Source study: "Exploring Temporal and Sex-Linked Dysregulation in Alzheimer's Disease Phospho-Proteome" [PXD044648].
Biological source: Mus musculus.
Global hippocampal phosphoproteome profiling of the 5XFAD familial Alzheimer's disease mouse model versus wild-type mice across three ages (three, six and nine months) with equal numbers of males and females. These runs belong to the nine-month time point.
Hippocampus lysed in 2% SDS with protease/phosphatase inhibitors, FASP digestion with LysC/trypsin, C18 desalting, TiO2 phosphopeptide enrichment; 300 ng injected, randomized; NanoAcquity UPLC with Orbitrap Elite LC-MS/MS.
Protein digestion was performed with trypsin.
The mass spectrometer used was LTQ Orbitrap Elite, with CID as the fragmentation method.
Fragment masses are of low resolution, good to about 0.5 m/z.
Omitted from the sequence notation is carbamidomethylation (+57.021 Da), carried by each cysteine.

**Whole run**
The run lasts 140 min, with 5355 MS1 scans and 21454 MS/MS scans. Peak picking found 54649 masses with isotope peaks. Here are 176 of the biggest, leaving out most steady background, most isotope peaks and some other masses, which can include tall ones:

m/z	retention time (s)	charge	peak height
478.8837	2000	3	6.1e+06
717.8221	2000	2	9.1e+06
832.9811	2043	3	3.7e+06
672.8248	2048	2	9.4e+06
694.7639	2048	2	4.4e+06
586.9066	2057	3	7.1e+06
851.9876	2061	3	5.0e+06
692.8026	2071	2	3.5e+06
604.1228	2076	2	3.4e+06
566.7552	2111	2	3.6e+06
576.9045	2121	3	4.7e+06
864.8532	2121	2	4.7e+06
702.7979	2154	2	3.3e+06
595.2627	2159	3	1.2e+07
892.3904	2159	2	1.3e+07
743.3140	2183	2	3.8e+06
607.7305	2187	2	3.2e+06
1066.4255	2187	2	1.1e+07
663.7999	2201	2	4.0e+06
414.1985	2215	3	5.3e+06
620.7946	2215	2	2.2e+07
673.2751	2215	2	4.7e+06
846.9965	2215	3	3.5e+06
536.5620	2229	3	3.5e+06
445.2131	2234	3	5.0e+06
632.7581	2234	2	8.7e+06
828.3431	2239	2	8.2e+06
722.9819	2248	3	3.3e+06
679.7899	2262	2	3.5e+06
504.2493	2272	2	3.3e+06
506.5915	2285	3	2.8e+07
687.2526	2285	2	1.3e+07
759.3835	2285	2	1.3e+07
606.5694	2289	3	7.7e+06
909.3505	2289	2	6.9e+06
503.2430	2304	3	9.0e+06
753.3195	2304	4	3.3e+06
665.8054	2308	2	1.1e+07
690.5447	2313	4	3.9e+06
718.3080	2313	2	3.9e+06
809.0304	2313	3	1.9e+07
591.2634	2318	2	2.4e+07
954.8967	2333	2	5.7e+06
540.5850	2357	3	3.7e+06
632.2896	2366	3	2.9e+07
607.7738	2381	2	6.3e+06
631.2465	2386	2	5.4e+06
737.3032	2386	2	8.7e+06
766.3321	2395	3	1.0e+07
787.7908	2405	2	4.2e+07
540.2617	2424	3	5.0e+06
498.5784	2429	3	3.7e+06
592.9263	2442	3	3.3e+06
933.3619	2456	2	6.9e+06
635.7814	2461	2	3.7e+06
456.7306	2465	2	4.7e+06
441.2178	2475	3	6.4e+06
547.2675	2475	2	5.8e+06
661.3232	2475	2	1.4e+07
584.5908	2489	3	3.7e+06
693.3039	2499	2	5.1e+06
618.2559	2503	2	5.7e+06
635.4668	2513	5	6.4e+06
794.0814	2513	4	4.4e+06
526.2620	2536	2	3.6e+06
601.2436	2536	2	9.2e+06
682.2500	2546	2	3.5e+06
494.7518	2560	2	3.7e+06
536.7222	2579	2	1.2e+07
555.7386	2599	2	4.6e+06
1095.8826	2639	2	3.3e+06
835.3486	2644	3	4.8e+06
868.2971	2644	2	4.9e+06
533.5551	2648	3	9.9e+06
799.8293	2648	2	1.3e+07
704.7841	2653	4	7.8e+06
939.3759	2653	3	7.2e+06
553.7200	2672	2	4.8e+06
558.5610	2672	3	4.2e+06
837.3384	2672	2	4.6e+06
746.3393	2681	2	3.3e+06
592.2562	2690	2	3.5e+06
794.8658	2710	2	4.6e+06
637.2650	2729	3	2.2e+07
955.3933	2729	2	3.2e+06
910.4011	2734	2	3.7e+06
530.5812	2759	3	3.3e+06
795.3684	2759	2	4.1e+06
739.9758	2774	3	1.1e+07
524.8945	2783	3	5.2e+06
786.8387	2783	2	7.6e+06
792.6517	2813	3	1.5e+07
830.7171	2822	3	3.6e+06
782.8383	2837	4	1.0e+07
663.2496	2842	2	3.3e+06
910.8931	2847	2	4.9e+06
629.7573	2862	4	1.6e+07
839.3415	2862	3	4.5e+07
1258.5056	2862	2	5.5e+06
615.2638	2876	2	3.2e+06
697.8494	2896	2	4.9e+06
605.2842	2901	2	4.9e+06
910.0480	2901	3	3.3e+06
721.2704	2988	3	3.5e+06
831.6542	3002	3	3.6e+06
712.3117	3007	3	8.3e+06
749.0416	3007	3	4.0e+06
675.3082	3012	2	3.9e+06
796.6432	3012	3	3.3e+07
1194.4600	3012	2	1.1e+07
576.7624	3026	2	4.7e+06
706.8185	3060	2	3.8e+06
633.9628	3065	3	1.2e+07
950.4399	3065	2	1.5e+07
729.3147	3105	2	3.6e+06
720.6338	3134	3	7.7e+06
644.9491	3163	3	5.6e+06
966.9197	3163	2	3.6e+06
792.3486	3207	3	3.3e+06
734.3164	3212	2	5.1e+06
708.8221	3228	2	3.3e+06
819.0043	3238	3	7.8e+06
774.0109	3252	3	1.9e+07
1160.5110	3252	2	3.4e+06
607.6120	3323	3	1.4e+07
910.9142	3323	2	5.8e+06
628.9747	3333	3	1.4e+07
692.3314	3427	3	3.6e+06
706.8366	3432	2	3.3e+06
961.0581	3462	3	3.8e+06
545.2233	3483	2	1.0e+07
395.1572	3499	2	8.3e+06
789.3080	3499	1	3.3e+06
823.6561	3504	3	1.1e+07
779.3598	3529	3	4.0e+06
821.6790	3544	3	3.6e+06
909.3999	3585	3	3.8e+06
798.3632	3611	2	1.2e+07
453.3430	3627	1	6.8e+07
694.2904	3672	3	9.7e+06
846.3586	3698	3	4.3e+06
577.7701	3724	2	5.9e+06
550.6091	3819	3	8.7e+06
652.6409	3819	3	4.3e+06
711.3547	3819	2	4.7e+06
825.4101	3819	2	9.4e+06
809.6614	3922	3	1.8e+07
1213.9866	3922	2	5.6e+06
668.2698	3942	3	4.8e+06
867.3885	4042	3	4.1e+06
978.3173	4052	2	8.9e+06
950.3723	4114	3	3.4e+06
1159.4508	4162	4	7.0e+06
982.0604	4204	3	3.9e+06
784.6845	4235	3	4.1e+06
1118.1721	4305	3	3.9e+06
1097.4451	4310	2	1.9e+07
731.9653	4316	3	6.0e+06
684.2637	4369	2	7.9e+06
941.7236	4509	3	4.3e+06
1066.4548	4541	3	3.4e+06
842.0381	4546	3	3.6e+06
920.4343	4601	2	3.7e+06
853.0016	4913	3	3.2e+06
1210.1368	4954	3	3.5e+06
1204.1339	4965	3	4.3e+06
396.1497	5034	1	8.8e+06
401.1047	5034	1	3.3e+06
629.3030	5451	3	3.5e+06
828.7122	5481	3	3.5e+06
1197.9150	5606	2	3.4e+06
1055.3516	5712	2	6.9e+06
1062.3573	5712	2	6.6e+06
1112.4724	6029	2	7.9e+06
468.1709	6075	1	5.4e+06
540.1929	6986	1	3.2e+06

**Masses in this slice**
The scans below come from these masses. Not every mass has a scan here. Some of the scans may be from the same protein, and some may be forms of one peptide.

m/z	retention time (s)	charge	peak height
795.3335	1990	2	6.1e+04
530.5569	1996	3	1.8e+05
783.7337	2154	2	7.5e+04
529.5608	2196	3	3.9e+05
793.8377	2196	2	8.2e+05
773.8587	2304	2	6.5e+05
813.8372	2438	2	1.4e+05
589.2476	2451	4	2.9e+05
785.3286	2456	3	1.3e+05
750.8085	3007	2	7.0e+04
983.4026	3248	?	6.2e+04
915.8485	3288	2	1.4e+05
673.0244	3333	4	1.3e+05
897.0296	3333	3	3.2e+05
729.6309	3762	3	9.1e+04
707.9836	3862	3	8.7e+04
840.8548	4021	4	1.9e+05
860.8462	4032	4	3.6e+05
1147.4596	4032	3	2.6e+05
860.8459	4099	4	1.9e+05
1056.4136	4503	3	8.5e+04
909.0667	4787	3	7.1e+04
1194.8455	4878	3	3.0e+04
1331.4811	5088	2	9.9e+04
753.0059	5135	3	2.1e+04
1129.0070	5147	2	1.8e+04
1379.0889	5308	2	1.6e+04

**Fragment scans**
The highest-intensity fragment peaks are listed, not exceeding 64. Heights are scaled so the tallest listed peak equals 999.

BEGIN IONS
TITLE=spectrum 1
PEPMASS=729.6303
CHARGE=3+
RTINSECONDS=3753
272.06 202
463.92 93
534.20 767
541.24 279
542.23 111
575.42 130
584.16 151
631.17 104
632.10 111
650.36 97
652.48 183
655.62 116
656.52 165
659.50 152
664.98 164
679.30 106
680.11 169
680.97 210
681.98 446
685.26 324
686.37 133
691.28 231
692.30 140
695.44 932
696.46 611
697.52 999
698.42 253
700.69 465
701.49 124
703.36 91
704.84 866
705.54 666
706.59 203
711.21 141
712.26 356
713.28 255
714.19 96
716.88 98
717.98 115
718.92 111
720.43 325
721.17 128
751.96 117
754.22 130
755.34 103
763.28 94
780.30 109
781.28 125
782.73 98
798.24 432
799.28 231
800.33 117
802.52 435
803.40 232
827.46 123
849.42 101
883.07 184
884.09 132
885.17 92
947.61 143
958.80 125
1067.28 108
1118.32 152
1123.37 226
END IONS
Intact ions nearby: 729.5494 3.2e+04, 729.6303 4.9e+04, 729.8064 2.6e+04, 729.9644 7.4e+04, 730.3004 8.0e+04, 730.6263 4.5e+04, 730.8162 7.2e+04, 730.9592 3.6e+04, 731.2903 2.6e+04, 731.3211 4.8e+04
Peaks accounted for: 272.06 [y2], 541.24 [y5], 542.23 [y5 13C], 584.16 [b5], 685.26 [b6], 686.37 [b6 13C], 695.44 [y12²⁺], 751.96 [y13²⁺], 781.28 [y7-H2O], 798.24 [b7], 799.28 [y7], 800.33 [y7 13C], 802.52 [y14²⁺], 958.80 [b17²⁺]
Assignment: SSS(+79.97)EITLSECDVEEPGDPR [45%]; alternatively SS(+79.97)SEITLSECDVEEPGDPR [40%]; alternatively S(+79.97)SSEITLSECDVEEPGDPR [5%]
The doubt is over which residue is modified.
Protein: Signal-induced proliferation-associated 1-like protein 3 (Sipa1l3, G3X9J0)

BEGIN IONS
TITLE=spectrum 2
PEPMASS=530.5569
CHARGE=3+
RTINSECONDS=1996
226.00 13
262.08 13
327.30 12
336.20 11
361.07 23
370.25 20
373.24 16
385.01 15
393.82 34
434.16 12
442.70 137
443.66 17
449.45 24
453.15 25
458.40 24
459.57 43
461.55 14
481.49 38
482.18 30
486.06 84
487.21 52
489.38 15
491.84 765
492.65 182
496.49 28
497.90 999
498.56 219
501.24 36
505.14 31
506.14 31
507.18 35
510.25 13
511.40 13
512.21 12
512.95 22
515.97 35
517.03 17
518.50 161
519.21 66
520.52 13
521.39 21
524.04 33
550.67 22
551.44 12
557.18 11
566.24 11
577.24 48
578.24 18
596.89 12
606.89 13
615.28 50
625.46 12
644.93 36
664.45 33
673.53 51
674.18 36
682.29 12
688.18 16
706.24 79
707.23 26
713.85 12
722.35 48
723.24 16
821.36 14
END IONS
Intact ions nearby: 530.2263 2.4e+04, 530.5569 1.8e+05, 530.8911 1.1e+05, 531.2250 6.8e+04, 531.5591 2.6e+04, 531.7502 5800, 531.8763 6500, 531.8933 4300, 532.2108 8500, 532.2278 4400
Peaks accounted for: 361.07 [y3], 393.82 [b7-H3PO4²⁺], 442.70 [b7²⁺], 458.40 [b8-H3PO4²⁺], 497.90 [parent-H3PO4³⁺], 501.24 [b4], 507.18 [b8²⁺], 550.67 [b9²⁺], 577.24 [y5], 578.24 [y5 13C], 615.28 [b10²⁺], 706.24 [y6], 707.23 [y6 13C], 722.35 [b12²⁺]
Assignment: DKKES(+79.97)TDESEVDK [85%]; alternatively DKKEST(+79.97)DESEVDK [10%]
The doubt is over which residue is modified.
Protein: Leucine-rich repeat-containing protein 7 (Lrrc7, Q80TE7)

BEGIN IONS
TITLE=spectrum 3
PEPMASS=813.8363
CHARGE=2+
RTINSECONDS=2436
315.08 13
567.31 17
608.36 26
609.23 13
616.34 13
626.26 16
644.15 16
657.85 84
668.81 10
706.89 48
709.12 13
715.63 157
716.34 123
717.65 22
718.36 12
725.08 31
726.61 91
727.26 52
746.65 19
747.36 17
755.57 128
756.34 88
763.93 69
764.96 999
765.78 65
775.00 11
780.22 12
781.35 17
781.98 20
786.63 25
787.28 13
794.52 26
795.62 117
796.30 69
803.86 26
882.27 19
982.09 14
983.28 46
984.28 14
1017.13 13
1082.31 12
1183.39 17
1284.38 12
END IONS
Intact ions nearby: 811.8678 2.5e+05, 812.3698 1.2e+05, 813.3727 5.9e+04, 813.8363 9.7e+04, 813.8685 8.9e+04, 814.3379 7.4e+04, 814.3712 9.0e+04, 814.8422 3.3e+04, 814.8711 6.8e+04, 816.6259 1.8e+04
Peaks accounted for: 608.36 [b12-H3PO4²⁺], 706.89 [y12²⁺], 715.63 [y6], 764.96 [parent-H3PO4²⁺], 983.28 [y8-NH3], 984.28 [y8-NH3 13C]
Assignment: TLT(+79.97)SGSRESNISS(+79.97)K [40%]; alternatively TLT(+79.97)SGSRESNIS(+79.97)SK [15%]; alternatively TLT(+79.97)SGSRES(+79.97)NISSK [10%]; alternatively other [35%]
The doubt is over which residue is modified.
Protein: BTB/POZ domain-containing protein KCTD16 (Kctd16, Q5DTY9), if the peptide is right

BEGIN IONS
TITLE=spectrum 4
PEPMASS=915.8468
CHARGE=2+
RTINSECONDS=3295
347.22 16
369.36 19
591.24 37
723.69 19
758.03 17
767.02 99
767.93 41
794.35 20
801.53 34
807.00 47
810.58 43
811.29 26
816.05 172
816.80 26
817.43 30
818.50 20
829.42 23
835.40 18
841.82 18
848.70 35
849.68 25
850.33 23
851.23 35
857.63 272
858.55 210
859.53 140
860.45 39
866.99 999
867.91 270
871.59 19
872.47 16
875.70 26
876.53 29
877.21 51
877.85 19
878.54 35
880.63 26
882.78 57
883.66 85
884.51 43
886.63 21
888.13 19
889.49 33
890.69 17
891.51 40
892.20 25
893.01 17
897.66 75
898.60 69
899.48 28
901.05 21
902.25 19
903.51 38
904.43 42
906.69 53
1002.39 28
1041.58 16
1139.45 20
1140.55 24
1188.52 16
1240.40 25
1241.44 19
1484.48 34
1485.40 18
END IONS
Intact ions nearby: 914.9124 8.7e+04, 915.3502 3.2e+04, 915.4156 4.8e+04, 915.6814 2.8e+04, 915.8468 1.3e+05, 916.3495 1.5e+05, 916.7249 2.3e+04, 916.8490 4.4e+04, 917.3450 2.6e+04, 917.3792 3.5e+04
Peaks accounted for: 347.22 [y3], 591.24 [y5], 767.02 [y13-H3PO4²⁺], 810.58 [y14-H3PO4²⁺], 811.29 [b7-H2O], 816.05 [y13²⁺], 817.43 [y7-H2O], 818.50 [y7-H2O 13C], 829.42 [b7], 866.99 [parent-H3PO4²⁺], 904.43 [y8-H3PO4], 1002.39 [y8], 1041.58 [y9-H3PO4], 1139.45 [y9], 1188.52 [y10-H3PO4], 1240.40 [b10], 1241.44 [b10 13C], 1484.48 [b12], 1485.40 [b12 13C]
Assignment: (+42.01)-ASPSCFHS(+79.97)EDEDSLK [99%]
Protein: cAMP-dependent protein kinase type I-beta regulatory subunit (Prkar1b, P12849)

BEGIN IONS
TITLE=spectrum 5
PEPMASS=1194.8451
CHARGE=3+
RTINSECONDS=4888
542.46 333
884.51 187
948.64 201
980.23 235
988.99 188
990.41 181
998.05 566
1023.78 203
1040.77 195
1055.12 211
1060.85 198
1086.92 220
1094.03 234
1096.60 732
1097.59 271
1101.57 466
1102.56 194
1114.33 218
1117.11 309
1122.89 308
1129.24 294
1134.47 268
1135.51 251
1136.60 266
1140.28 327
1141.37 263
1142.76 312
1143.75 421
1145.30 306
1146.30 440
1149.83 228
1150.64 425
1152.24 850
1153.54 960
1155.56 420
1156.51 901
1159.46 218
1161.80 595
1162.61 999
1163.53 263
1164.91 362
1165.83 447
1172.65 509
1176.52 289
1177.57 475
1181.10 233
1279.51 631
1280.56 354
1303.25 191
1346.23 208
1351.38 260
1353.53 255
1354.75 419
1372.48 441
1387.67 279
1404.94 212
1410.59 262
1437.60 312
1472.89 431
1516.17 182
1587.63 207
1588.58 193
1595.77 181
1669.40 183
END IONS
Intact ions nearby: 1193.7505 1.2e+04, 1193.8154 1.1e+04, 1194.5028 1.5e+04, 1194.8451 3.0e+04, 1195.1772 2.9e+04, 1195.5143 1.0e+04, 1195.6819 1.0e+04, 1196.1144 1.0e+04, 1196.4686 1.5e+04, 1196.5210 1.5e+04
Peaks accounted for: 542.46 [y5], 980.23 [b17²⁺], 998.05 [y18²⁺], 1101.57 [b19²⁺], 1152.24 [b20²⁺], 1153.54 [y21²⁺], 1165.83 [y31³⁺], 1279.51 [y12 or y23²⁺], 1353.53 [y24²⁺], 1437.60 [b26²⁺], 1472.89 [b13], 1595.77 [b29-H2O²⁺]
Assignment: SFADENNVFHDPVDGWQNETPSGSLES(+79.97)PAQAR at M+1 [70%]; alternatively SFADEN(+0.98)NVFHDPVDGWQNETPSGSLES(+79.97)PAQAR [5%]; alternatively other [25%]
Either deamidation, or the instrument picked a heavier isotope.
Protein: 480-kDa ankyrinG (Ank3, W6PPR4), if the peptide is right

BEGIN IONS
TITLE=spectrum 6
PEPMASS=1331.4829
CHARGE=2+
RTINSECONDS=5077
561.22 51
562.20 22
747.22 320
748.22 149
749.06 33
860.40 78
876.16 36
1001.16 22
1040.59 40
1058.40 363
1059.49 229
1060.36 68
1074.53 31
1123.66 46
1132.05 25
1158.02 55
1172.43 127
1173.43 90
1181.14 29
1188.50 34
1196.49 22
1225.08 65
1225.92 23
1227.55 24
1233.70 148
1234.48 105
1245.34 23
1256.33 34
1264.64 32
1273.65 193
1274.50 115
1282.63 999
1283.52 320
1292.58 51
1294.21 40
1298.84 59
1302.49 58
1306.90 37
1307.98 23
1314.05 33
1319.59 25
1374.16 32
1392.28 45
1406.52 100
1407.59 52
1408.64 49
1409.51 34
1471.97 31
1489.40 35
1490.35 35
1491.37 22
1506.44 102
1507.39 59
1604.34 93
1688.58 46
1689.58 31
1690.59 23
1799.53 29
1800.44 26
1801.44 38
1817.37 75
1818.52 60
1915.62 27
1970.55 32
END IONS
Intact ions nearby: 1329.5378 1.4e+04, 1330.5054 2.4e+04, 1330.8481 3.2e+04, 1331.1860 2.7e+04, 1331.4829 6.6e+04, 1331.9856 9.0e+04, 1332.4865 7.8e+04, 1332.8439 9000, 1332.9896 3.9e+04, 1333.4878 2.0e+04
Peaks accounted for: 561.22 [y4], 562.20 [y4 13C], 747.22 [y5], 748.22 [y5 13C], 860.40 [y6], 876.16 [b8-H3PO4], 1058.40 [y8], 1059.49 [y8 13C], 1074.53 [y17-H3PO4²⁺], 1172.43 [y9], 1173.43 [y9 13C], 1196.49 [y19-H3PO4²⁺], 1256.33 [b10], 1282.63 [parent-H3PO4²⁺], 1302.49 [y10-NH3], 1319.59 [y10], 1392.28 [b12-H3PO4], 1406.52 [y11], 1407.59 [y11 13C], 1506.44 [b13-H3PO4], 1507.39 [b13-H3PO4 13C], 1604.34 [b13], 1688.58 [y13], 1689.58 [y13 13C], 1915.62 [b16], 1970.55 [y15]
Assignment: GDEDFQS(+79.97)DS(+79.97)DSFNPTLWEEQR [95%]
Protein: Leucine-rich repeat-containing protein 7 (Lrrc7, Q80TE7)

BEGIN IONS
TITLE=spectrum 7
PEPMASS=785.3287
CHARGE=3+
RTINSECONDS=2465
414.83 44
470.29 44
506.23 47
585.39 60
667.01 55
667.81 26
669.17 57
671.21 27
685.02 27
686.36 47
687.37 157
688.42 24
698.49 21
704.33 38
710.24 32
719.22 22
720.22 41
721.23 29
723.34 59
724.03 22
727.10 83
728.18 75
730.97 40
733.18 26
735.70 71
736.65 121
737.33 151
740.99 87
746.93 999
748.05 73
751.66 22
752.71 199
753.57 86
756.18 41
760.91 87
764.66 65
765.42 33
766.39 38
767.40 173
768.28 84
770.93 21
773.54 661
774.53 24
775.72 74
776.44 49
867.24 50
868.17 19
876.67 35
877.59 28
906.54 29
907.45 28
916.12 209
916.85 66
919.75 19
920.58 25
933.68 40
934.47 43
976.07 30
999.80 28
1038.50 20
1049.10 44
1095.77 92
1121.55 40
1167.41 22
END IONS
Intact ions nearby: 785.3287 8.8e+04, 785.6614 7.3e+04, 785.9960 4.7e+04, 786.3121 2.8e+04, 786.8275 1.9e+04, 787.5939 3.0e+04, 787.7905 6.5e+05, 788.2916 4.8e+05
Peaks accounted for: 470.29 [y4], 506.23 [b5-H2O], 723.34 [y6-H2O], 737.33 [y12²⁺], 752.71 [parent-H3PO4³⁺], 916.12 [y15²⁺]
Assignment: EPEPAPPYHS(+79.97)PEDSRDHADK [85%]; alternatively other [15%]
Protein: Potassium voltage-gated channel subfamily KQT member 2 (Kcnq2, Q9Z351)

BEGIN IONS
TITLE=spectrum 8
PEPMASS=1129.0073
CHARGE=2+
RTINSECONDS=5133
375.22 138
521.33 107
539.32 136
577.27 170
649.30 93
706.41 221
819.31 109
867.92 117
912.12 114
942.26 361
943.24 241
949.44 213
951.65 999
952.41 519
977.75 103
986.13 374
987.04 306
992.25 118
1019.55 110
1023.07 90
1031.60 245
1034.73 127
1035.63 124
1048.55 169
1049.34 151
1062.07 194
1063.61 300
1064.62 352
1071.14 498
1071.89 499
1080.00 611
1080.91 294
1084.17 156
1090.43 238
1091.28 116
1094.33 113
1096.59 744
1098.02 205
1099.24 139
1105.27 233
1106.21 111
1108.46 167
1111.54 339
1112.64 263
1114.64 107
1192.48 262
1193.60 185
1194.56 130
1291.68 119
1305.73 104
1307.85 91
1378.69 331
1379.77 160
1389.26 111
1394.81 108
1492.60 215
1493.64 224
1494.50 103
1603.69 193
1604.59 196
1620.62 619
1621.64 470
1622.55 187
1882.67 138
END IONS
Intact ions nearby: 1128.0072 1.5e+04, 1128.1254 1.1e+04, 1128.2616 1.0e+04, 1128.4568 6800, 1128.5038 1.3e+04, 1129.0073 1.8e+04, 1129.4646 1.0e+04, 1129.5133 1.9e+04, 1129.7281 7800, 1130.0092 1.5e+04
Peaks accounted for: 375.22 [y3], 539.32 [b6-H3PO4], 577.27 [y5], 706.41 [y6], 819.31 [y7], 949.44 [b9-NH3], 951.65 [y17²⁺], 986.13 [y18-H3PO4²⁺], 1048.55 [b10-NH3], 1063.61 [y9], 1080.00 [parent-H3PO4²⁺], 1096.59 [b11-H3PO4], 1192.48 [y10], 1193.60 [y10 13C], 1291.68 [y11], 1378.69 [y12], 1379.77 [y12 13C], 1492.60 [y13], 1493.64 [y13 13C], 1603.69 [y14-NH3], 1604.59 [y14-NH3 13C], 1620.62 [y14], 1621.64 [y14 13C], 1882.67 [b17]
Assignment: TSS(+79.97)PAIQNSVEDELEMATVR [85%]; alternatively T(+79.97)SSPAIQNSVEDELEMATVR [10%]
The doubt is over which residue is modified.
Protein: Kv channel-interacting protein 4 (Kcnip4, Q6PHZ8)

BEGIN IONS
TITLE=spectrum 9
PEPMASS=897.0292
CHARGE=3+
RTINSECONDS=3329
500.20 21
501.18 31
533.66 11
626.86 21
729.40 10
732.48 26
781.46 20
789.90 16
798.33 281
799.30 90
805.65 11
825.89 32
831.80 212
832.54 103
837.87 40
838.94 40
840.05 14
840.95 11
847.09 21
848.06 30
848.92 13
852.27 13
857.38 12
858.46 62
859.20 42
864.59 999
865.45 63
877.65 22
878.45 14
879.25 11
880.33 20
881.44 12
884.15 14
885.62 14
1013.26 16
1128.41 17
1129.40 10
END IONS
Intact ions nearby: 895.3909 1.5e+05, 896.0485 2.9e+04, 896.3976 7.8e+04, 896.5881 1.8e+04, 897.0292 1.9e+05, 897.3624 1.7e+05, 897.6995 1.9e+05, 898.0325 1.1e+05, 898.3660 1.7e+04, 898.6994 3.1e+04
Peaks accounted for: 732.48 [y14-H3PO4²⁺], 831.80 [b16-H3PO4²⁺], 864.59 [parent-H3PO4³⁺], 880.33 [b8-H2O], 881.44 [b8-H2O 13C]
Assignment: TGES(+79.97)ARSEDDAAS(+79.97)GEHDIQIEGVR [35%]; alternatively TGESARS(+79.97)EDDAAS(+79.97)GEHDIQIEGVR [25%]; alternatively T(+79.97)GESARSEDDAAS(+79.97)GEHDIQIEGVR [25%]
The doubt is over which residue is modified.
Protein: Synaptic vesicle 2-related protein (Svop, Q8BFT9)

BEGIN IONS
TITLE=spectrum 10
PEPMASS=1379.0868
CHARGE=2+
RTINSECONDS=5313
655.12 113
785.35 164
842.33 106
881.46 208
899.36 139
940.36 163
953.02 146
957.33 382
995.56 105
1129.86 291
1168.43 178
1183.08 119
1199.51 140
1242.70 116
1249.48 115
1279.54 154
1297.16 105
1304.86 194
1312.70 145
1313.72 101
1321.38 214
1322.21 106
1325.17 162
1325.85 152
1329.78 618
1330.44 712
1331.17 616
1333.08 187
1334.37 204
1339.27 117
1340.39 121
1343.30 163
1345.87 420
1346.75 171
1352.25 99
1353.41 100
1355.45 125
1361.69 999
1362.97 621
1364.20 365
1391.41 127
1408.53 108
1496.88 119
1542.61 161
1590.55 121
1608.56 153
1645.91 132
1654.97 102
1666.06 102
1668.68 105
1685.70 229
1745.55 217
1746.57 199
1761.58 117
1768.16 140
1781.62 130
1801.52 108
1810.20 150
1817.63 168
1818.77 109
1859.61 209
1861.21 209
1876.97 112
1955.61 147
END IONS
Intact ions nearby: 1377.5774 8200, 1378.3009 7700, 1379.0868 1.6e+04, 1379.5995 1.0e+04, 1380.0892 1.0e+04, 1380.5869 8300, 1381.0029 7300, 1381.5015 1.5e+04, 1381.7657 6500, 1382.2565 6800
Peaks accounted for: 655.12 [b6-NH3], 785.35 [b7], 842.33 [y8-H3PO4], 881.46 [y16-H3PO4²⁺ or b8-NH3], 940.36 [y8], 957.33 [y9-H3PO4], 1168.43 [y10], 1199.51 [y11-H3PO4 or b11-NH3], 1330.44 [parent-H3PO4²⁺], 1408.53 [y12-H2O], 1590.55 [y14-H3PO4], 1685.70 [b15-NH3], 1745.55 [y15], 1746.57 [y15 13C], 1761.58 [y16-H3PO4], 1817.63 [b16], 1818.77 [b16 13C], 1859.61 [y16]
Assignment: NEDLAELLNGM(+15.99)DEELDS(+79.97)PEELGTK [75%]; alternatively NEDLAELLNGM(+15.99)DEELDSPEELGT(+79.97)K [15%]
The doubt is over which residue is modified.
Protein: 480-kDa ankyrinG (Ank3, W6PPR4)

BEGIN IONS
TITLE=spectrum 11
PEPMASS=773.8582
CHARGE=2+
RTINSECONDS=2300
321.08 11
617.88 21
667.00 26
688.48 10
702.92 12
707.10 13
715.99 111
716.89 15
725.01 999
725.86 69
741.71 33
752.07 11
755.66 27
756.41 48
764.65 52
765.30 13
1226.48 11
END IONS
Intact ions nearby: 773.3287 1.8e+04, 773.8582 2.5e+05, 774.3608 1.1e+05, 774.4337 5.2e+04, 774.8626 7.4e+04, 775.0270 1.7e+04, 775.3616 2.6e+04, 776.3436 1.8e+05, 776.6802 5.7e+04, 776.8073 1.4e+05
Peaks accounted for: 321.08 [y3], 617.88 [y12-H3PO4²⁺], 667.00 [y12²⁺], 725.01 [parent-H3PO4²⁺], 764.65 [parent-H2O²⁺], 1226.48 [b11]
Assignment: TLTSGSRES(+79.97)NISSK [20%]; alternatively TLTSGS(+79.97)RESNISSK [15%]; alternatively TLTS(+79.97)GSRESNISSK [15%]; alternatively TLT(+79.97)SGSRESNISSK [10%]; alternatively other [40%]
The doubt is over which residue is modified.
Protein: BTB/POZ domain-containing protein KCTD16 (Kctd16, Q5DTY9), if the peptide is right

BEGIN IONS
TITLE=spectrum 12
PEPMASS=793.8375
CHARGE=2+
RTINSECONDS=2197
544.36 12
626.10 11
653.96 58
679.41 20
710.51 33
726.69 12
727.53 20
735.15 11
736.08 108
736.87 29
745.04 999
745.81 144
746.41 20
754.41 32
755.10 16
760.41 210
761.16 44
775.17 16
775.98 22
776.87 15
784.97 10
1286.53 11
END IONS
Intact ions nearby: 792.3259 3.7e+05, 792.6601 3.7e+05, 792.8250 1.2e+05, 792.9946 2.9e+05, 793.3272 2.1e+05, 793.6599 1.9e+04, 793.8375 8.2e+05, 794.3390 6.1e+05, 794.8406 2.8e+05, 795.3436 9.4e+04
Peaks accounted for: 544.36 [y5], 653.96 [y13²⁺], 710.51 [y14²⁺], 745.04 [parent-H3PO4²⁺], 760.41 [y7], 1286.53 [b12]
Assignment: S(+79.97)LGSGESESESRPGK [85%]; alternatively other [15%]
Protein: Regulator of G-protein signaling 14 (Rgs14, P97492)

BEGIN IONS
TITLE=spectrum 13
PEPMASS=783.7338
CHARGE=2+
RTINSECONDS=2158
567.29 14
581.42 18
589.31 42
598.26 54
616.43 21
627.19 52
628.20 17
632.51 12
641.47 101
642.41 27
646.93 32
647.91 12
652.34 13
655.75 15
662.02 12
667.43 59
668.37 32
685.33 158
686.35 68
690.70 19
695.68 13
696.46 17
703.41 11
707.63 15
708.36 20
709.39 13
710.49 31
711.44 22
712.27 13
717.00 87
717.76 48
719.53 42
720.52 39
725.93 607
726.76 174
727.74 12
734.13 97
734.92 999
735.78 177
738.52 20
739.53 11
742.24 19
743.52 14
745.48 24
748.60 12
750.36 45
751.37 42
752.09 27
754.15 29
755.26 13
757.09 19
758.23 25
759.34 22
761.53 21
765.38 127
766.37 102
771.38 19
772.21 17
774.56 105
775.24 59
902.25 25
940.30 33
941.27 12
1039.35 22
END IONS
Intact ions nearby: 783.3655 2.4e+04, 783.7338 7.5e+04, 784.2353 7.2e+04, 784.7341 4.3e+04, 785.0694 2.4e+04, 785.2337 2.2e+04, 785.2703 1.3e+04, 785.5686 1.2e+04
Peaks accounted for: 627.19 [y4], 628.20 [y4 13C], 734.92 [parent-H3PO4²⁺], 774.56 [parent-H2O²⁺], 902.25 [y6], 940.30 [b7], 941.27 [b7 13C], 1039.35 [y7]
Assignment: WSS(+79.97)SHCDCCCK [50%]; alternatively WSSS(+79.97)HCDCCCK [40%]; alternatively WS(+79.97)SSHCDCCCK [5%]
The doubt is over which residue is modified.
Protein: BTB/POZ domain-containing protein KCTD16 (Kctd16, Q5DTY9)

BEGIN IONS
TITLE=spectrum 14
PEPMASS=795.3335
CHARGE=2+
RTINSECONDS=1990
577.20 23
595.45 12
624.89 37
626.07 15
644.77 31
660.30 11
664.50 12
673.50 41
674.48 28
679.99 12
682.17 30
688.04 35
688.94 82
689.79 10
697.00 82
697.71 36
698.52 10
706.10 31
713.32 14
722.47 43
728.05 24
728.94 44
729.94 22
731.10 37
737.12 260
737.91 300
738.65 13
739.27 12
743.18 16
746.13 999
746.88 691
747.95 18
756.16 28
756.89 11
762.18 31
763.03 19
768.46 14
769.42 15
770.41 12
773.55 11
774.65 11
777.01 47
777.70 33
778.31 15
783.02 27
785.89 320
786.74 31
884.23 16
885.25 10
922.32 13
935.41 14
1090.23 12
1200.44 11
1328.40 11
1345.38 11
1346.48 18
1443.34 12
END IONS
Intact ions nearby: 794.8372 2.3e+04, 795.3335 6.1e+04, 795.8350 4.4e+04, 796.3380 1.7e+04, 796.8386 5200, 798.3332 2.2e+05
Peaks accounted for: 577.20 [y5], 624.89 [y11-H3PO4²⁺], 673.50 [b12-H3PO4²⁺], 688.94 [y12-H3PO4²⁺], 722.47 [b12²⁺], 728.94 [y12-H2O²⁺], 737.91 [y12²⁺], 746.13 [parent-H3PO4²⁺], 785.89 [parent-H2O²⁺]
Assignment: DKKES(+79.97)TDESEVDK [90%]; alternatively DKKEST(+79.97)DESEVDK [5%]
The doubt is over which residue is modified.
Protein: Leucine-rich repeat-containing protein 7 (Lrrc7, Q80TE7)

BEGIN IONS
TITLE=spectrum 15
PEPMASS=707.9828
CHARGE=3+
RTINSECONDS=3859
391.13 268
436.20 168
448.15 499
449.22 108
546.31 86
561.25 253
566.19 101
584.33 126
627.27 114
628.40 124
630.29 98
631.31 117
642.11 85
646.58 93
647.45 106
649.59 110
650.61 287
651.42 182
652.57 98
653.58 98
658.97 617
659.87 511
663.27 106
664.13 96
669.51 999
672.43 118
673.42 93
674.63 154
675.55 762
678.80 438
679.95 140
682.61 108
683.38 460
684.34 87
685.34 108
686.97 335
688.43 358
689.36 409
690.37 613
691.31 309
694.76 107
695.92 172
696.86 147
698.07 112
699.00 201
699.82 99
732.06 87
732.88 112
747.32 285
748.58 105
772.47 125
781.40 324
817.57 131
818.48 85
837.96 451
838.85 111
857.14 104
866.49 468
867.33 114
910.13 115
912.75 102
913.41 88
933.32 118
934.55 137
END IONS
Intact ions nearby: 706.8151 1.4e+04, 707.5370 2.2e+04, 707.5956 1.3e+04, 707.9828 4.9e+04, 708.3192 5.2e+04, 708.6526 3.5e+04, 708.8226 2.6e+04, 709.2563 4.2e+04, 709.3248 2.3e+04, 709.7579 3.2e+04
Peaks accounted for: 391.13 [y3], 448.15 [y4], 449.22 [y4 13C], 561.25 [y5], 675.55 [parent-H3PO4³⁺], 688.43 [b14²⁺], 690.37 [y6], 691.31 [y6 13C], 747.32 [y7], 772.47 [y15²⁺ or b16-H2O²⁺], 781.40 [b16²⁺], 817.57 [b18-H3PO4²⁺], 837.96 [b17²⁺], 866.49 [b18²⁺], 910.13 [b19²⁺], 933.32 [y9]
Assignment: SSPPPLSGAS(+79.97)EVDAGELGSER [45%]; alternatively SS(+79.97)PPPLSGASEVDAGELGSER [35%]; alternatively S(+79.97)SPPPLSGASEVDAGELGSER [10%]; alternatively SSPPPLS(+79.97)GASEVDAGELGSER [5%]
The doubt is over which residue is modified.
Protein: Protein C-mannosyl-transferase DPY19L1 (Dpy19l1, A6X919)

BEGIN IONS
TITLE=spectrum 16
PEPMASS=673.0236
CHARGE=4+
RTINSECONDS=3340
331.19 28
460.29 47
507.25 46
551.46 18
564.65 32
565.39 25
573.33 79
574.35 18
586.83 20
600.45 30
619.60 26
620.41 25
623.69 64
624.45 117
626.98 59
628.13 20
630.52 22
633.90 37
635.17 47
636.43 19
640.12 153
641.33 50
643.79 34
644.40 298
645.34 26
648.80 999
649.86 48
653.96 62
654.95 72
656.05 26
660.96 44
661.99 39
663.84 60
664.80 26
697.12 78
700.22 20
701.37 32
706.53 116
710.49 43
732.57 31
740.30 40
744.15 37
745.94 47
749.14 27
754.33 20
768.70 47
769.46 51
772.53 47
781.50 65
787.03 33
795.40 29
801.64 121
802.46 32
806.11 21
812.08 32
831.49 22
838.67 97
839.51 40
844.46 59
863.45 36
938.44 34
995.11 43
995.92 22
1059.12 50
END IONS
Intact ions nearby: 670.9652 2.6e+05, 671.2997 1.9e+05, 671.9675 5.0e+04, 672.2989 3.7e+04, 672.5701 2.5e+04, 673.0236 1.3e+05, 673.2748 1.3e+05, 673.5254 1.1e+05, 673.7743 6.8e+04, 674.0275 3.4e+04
Peaks accounted for: 331.19 [y3], 460.29 [y4], 551.46 [b11-H3PO4²⁺], 573.33 [y5], 574.35 [y5 13C], 586.83 [b12-H3PO4²⁺], 648.80 [parent-H3PO4⁴⁺], 706.53 [b19³⁺], 769.46 [b7], 801.64 [y21³⁺], 838.67 [y15²⁺ or y22-H2O³⁺]
Assignment: TGES(+79.97)ARSEDDAAS(+79.97)GEHDIQIEGVR [40%]; alternatively TGESARS(+79.97)EDDAAS(+79.97)GEHDIQIEGVR [35%]; alternatively T(+79.97)GESARSEDDAAS(+79.97)GEHDIQIEGVR [25%]
The doubt is over which residue is modified.
Protein: Synaptic vesicle 2-related protein (Svop, Q8BFT9)

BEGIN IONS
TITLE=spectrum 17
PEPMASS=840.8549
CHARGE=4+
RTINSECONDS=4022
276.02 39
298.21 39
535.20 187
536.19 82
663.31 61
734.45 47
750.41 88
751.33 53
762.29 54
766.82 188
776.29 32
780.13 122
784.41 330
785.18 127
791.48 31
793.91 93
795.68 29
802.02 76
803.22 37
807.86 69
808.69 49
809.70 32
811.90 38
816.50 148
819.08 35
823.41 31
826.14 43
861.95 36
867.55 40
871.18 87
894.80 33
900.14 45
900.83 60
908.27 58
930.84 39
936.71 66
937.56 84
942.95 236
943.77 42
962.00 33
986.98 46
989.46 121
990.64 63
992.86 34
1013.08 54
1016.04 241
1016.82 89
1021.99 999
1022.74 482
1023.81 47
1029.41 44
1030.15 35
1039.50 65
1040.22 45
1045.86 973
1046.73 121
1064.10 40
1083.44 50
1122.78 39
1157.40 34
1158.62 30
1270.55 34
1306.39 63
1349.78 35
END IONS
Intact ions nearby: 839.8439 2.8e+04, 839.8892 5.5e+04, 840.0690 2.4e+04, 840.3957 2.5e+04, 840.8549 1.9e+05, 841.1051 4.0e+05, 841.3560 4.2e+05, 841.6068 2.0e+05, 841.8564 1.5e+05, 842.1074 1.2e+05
Peaks accounted for: 298.21 [b3], 535.20 [y5], 536.19 [y5 13C], 663.31 [y6], 750.41 [y7], 751.33 [y7 13C], 871.18 [b22³⁺], 942.95 [b24³⁺], 989.46 [y25³⁺ or y26-H3PO4³⁺], 1016.04 [y26-H2O³⁺], 1021.99 [y26³⁺], 1045.86 [y27³⁺], 1270.55 [b21²⁺], 1306.39 [b22²⁺], 1349.78 [b23²⁺]
Assignment: LLAPEDVKQS(+79.97)PDEFCHSDFEDASQGSDTR [80%]; alternatively LLAPEDVKQSPDEFCHS(+79.97)DFEDASQGSDTR [20%]
The doubt is over which residue is modified.
Protein: BTB/POZ domain-containing protein KCTD16 (Kctd16, Q5DTY9)

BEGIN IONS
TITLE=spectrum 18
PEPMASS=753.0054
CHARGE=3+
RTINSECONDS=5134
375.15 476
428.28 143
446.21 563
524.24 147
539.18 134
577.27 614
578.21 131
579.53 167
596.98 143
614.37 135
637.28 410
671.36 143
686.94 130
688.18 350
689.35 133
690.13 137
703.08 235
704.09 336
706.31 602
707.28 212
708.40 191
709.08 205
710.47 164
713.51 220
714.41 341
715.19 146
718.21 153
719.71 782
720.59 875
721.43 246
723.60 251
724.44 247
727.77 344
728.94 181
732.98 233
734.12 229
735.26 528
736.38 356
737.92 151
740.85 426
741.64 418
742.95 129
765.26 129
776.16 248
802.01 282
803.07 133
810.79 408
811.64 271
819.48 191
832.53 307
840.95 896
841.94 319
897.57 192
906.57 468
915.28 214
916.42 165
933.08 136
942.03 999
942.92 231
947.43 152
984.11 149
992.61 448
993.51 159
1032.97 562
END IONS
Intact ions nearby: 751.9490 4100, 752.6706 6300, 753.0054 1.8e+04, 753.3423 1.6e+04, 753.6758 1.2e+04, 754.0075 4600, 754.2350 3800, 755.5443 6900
Same neutral mass as scan 8, at another charge and at about the same time. The peaks in common include scan 8's y3, y5, y6 and y7.
Peaks accounted for: 375.15 [y3], 446.21 [y4], 524.24 [b5 or b10-H2O²⁺], 539.18 [b6-H3PO4], 577.27 [y5], 578.21 [y5 13C], 596.98 [y10²⁺], 637.28 [b6], 690.13 [y12²⁺], 706.31 [y6], 707.28 [y6 13C], 720.59 [parent-H3PO4³⁺], 765.26 [b7], 810.79 [y14²⁺], 819.48 [y7], 840.95 [b15²⁺], 906.57 [b16²⁺], 942.03 [b17²⁺], 992.61 [b18²⁺], 1032.97 [b19-H2O²⁺]
Assignment: TSS(+79.97)PAIQNSVEDELEMATVR [75%]; alternatively TS(+79.97)SPAIQNSVEDELEMATVR [20%]; alternatively T(+79.97)SSPAIQNSVEDELEMATVR [5%]
The doubt is over which residue is modified.
Protein: Kv channel-interacting protein 4 (Kcnip4, Q6PHZ8)

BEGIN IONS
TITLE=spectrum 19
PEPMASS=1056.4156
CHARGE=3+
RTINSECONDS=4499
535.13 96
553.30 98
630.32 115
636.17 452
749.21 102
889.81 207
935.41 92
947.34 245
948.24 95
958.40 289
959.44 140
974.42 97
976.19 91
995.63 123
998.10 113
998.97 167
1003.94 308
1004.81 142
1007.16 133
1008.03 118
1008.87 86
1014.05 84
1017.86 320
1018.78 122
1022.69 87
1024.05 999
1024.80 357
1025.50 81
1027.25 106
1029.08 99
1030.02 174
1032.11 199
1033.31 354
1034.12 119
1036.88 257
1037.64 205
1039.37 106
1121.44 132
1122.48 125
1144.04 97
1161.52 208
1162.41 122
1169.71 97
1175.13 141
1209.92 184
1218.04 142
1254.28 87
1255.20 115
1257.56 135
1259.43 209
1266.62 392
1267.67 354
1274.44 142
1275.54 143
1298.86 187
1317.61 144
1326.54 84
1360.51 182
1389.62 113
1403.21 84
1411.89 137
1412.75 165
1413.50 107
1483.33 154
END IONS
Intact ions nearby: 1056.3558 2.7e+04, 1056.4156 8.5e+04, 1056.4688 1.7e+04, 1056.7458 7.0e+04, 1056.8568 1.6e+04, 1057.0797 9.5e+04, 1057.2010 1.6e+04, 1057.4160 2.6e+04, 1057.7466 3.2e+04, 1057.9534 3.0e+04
Peaks accounted for: 535.13 [y5], 553.30 [b5-H2O], 636.17 [y6], 749.21 [y7], 889.81 [y16²⁺], 935.41 [y9], 947.34 [y17²⁺], 1003.94 [y18²⁺], 1024.05 [parent-H3PO4³⁺], 1121.44 [y11], 1161.52 [b10], 1162.41 [b10 13C], 1175.13 [y21²⁺], 1209.92 [b21²⁺], 1257.56 [b11-NH3 or b22-H2O²⁺], 1266.62 [b22²⁺], 1274.44 [b11], 1275.54 [b11 13C], 1298.86 [y23²⁺], 1389.62 [b12], 1403.21 [b25²⁺ or y25-H2O²⁺]
Assignment: MNVPETM(+15.99)NEVLDMS(+79.97)DDEGEDAITGDTDK [80%]; alternatively M(+15.99)NVPETMNEVLDMS(+79.97)DDEGEDAITGDTDK [5%]
The doubt is over which residue is modified.
Protein: a variant or close relative of 480-kDa ankyrinG (Ank3, W6PPR4)

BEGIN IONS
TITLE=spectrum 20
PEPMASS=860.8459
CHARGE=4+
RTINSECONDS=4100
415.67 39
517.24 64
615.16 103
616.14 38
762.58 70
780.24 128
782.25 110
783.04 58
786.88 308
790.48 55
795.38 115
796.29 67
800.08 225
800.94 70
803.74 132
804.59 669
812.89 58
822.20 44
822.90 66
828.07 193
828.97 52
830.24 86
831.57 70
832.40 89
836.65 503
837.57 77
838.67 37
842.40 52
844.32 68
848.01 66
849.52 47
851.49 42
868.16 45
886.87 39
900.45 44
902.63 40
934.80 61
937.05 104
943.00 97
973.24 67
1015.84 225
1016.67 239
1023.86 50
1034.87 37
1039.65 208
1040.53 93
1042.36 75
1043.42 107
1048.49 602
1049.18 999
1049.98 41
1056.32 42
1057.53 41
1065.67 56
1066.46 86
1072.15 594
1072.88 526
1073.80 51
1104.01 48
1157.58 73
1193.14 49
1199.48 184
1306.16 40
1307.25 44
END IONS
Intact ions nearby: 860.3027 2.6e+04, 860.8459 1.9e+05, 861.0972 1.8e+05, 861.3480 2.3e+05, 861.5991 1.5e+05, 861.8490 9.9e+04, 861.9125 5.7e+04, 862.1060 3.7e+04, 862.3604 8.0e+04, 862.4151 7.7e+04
Peaks accounted for: 517.24 [y5-H3PO4], 615.16 [y5], 616.14 [y5 13C], 830.24 [y7], 836.65 [parent-H3PO4⁴⁺], 849.52 [b8-NH3], 943.00 [b24³⁺], 1039.65 [y27-H3PO4³⁺], 1048.49 [y26³⁺], 1072.15 [y27³⁺], 1306.16 [b22²⁺]
Assignment: LLAPEDVKQS(+79.97)PDEFCHSDFEDASQGS(+79.97)DTR [50%]; alternatively LLAPEDVKQS(+79.97)PDEFCHSDFEDASQGSDT(+79.97)R [25%]; alternatively LLAPEDVKQSPDEFCHS(+79.97)DFEDASQGS(+79.97)DTR [5%]; alternatively other [20%]
The doubt is over which residue is modified.
Protein: BTB/POZ domain-containing protein KCTD16 (Kctd16, Q5DTY9), if the peptide is right

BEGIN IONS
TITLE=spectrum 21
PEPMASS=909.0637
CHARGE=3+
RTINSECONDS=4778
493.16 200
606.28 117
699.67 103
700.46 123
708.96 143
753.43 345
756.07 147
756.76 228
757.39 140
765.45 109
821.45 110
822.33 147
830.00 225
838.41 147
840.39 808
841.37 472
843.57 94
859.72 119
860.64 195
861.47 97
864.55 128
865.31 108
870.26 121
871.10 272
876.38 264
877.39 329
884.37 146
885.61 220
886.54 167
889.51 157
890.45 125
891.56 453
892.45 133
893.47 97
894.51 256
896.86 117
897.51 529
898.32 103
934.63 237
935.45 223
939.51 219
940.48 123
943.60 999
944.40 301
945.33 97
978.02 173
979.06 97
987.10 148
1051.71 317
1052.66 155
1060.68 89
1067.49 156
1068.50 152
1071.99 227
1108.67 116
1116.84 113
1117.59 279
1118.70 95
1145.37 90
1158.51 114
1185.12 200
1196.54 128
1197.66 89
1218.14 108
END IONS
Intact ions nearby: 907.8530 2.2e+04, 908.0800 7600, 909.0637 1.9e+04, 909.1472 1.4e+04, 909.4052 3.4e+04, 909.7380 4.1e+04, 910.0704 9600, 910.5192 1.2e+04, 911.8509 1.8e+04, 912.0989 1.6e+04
Peaks accounted for: 493.16 [y5], 606.28 [y6], 708.96 [b13²⁺], 753.43 [y7], 765.45 [b14²⁺], 830.00 [b15²⁺], 840.39 [y8], 841.37 [y8 13C], 885.61 [y16²⁺], 939.51 [y9], 940.48 [y9 13C], 943.60 [b17²⁺], 987.10 [b18²⁺], 1051.71 [b19-H2O²⁺], 1060.68 [b19²⁺], 1067.49 [y10], 1196.54 [y11], 1197.66 [y11 13C], 1218.14 [b22²⁺]
Assignment: QPPS(+79.97)PQGSPEDDTLEQVSFLDSSGK [50%]; alternatively QPPSPQGS(+79.97)PEDDTLEQVSFLDSSGK [40%]
The doubt is over which residue is modified.
Protein: 480-kDa ankyrinG (Ank3, W6PPR4)

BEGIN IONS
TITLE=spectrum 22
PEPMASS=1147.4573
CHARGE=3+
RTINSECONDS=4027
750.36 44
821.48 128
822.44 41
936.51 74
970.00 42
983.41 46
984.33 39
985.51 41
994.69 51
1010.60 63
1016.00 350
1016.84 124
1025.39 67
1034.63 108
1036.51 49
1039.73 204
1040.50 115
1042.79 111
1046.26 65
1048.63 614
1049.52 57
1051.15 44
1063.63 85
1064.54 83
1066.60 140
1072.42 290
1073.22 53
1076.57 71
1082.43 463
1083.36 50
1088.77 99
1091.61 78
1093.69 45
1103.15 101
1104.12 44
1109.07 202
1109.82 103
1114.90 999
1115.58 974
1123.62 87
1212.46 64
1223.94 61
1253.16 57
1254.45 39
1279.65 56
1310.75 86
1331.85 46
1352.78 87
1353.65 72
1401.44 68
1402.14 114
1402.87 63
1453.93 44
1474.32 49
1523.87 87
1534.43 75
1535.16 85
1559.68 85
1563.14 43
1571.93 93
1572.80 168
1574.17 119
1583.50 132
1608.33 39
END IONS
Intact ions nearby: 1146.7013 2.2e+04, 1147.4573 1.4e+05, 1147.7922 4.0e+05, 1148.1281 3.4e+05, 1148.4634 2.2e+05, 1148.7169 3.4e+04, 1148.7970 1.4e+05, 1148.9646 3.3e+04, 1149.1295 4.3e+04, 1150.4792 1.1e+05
Peaks accounted for: 750.36 [y7], 821.48 [y8], 822.44 [y8 13C], 936.51 [y9], 970.00 [y16²⁺], 985.51 [y17-H3PO4²⁺], 994.69 [b9], 1016.00 [y25³⁺ or y26-H3PO4³⁺], 1034.63 [y17²⁺], 1048.63 [y26³⁺ or b17-H2O²⁺], 1063.63 [b10-H3PO4], 1072.42 [y27³⁺], 1091.61 [y19-H3PO4²⁺], 1114.90 [parent-H3PO4³⁺], 1212.46 [y11], 1223.94 [y20²⁺], 1253.16 [b20²⁺], 1310.75 [b21²⁺], 1401.44 [y23²⁺], 1523.87 [y25²⁺], 1534.43 [b27-H3PO4²⁺], 1571.93 [y26²⁺], 1574.17 [b27-H2O²⁺], 1583.50 [b27²⁺]
Assignment: LLAPEDVKQS(+79.97)PDEFCHS(+79.97)DFEDASQGSDTR [99%]
Protein: BTB/POZ domain-containing protein KCTD16 (Kctd16, Q5DTY9)

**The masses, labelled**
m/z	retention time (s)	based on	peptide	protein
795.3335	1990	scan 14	DKKES(+79.97)TDESEVDK (site uncertain)	Lrrc7
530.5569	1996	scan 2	DKKES(+79.97)TDESEVDK (site uncertain)	Lrrc7
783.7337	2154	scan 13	WSS(+79.97)SHCDCCCK (site uncertain)	Kctd16
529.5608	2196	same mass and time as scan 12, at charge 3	S(+79.97)LGSGESESESRPGK	Rgs14
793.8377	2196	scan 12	S(+79.97)LGSGESESESRPGK	Rgs14
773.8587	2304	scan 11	TLTSGSRES(+79.97)NISSK (only a guess)	Kctd16, if the peptide is right
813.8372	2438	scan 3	TLT(+79.97)SGSRESNISS(+79.97)K (only a guess)	Kctd16, if the peptide is right
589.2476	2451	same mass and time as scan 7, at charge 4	EPEPAPPYHS(+79.97)PEDSRDHADK	Kcnq2
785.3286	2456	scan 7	EPEPAPPYHS(+79.97)PEDSRDHADK	Kcnq2
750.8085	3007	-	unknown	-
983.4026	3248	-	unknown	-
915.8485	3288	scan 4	(+42.01)-ASPSCFHS(+79.97)EDEDSLK	Prkar1b
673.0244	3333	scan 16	TGES(+79.97)ARSEDDAAS(+79.97)GEHDIQIEGVR (site uncertain)	Svop
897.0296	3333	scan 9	TGES(+79.97)ARSEDDAAS(+79.97)GEHDIQIEGVR (site uncertain)	Svop
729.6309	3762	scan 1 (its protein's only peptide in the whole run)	SSS(+79.97)EITLSECDVEEPGDPR (site uncertain)	Sipa1l3 (rests on one peptide)
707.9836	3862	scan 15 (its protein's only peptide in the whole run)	SSPPPLSGAS(+79.97)EVDAGELGSER (site uncertain)	Dpy19l1 (rests on one peptide)
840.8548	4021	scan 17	LLAPEDVKQS(+79.97)PDEFCHSDFEDASQGSDTR (site uncertain)	Kctd16
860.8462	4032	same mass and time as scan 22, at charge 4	LLAPEDVKQS(+79.97)PDEFCHS(+79.97)DFEDASQGSDTR	Kctd16
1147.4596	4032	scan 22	LLAPEDVKQS(+79.97)PDEFCHS(+79.97)DFEDASQGSDTR	Kctd16
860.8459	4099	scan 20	LLAPEDVKQS(+79.97)PDEFCHSDFEDASQGS(+79.97)DTR (uncertain)	Kctd16, if the peptide is right
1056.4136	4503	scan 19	MNVPETM(+15.99)NEVLDMS(+79.97)DDEGEDAITGDTDK (site uncertain)	a variant or close relative of Ank3
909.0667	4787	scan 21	QPPS(+79.97)PQGSPEDDTLEQVSFLDSSGK (site uncertain)	Ank3
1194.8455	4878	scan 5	SFADENNVFHDPVDGWQNETPSGSLES(+79.97)PAQAR at M+1 (uncertain)	Ank3, if the peptide is right
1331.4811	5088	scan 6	GDEDFQS(+79.97)DS(+79.97)DSFNPTLWEEQR	Lrrc7
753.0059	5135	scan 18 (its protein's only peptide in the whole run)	TSS(+79.97)PAIQNSVEDELEMATVR (site uncertain)	Kcnip4 (rests on one peptide)
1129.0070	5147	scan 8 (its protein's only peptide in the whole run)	TSS(+79.97)PAIQNSVEDELEMATVR (site uncertain)	Kcnip4 (rests on one peptide)
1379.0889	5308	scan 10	NEDLAELLNGM(+15.99)DEELDS(+79.97)PEELGTK (site uncertain)	Ank3

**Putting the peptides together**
- Scans 2, 6 and 14: 2 peptides of Leucine-rich repeat-containing protein 7 (Lrrc7, Q80TE7). These scans cover residues 433-453 and 662-674 of its 1490 residues.
- Scans 10, 19 and 21: 3 peptides of 480-kDa ankyrinG (Ank3, W6PPR4) or of its close relatives. Scan 5 may belong here too.
- Scans 13, 17 and 22: 2 peptides of BTB/POZ domain-containing protein KCTD16 (Kctd16, Q5DTY9). These scans cover residues 121-149 and 283-293 of its 427 residues. Scans 3, 11 and 20 may belong here too.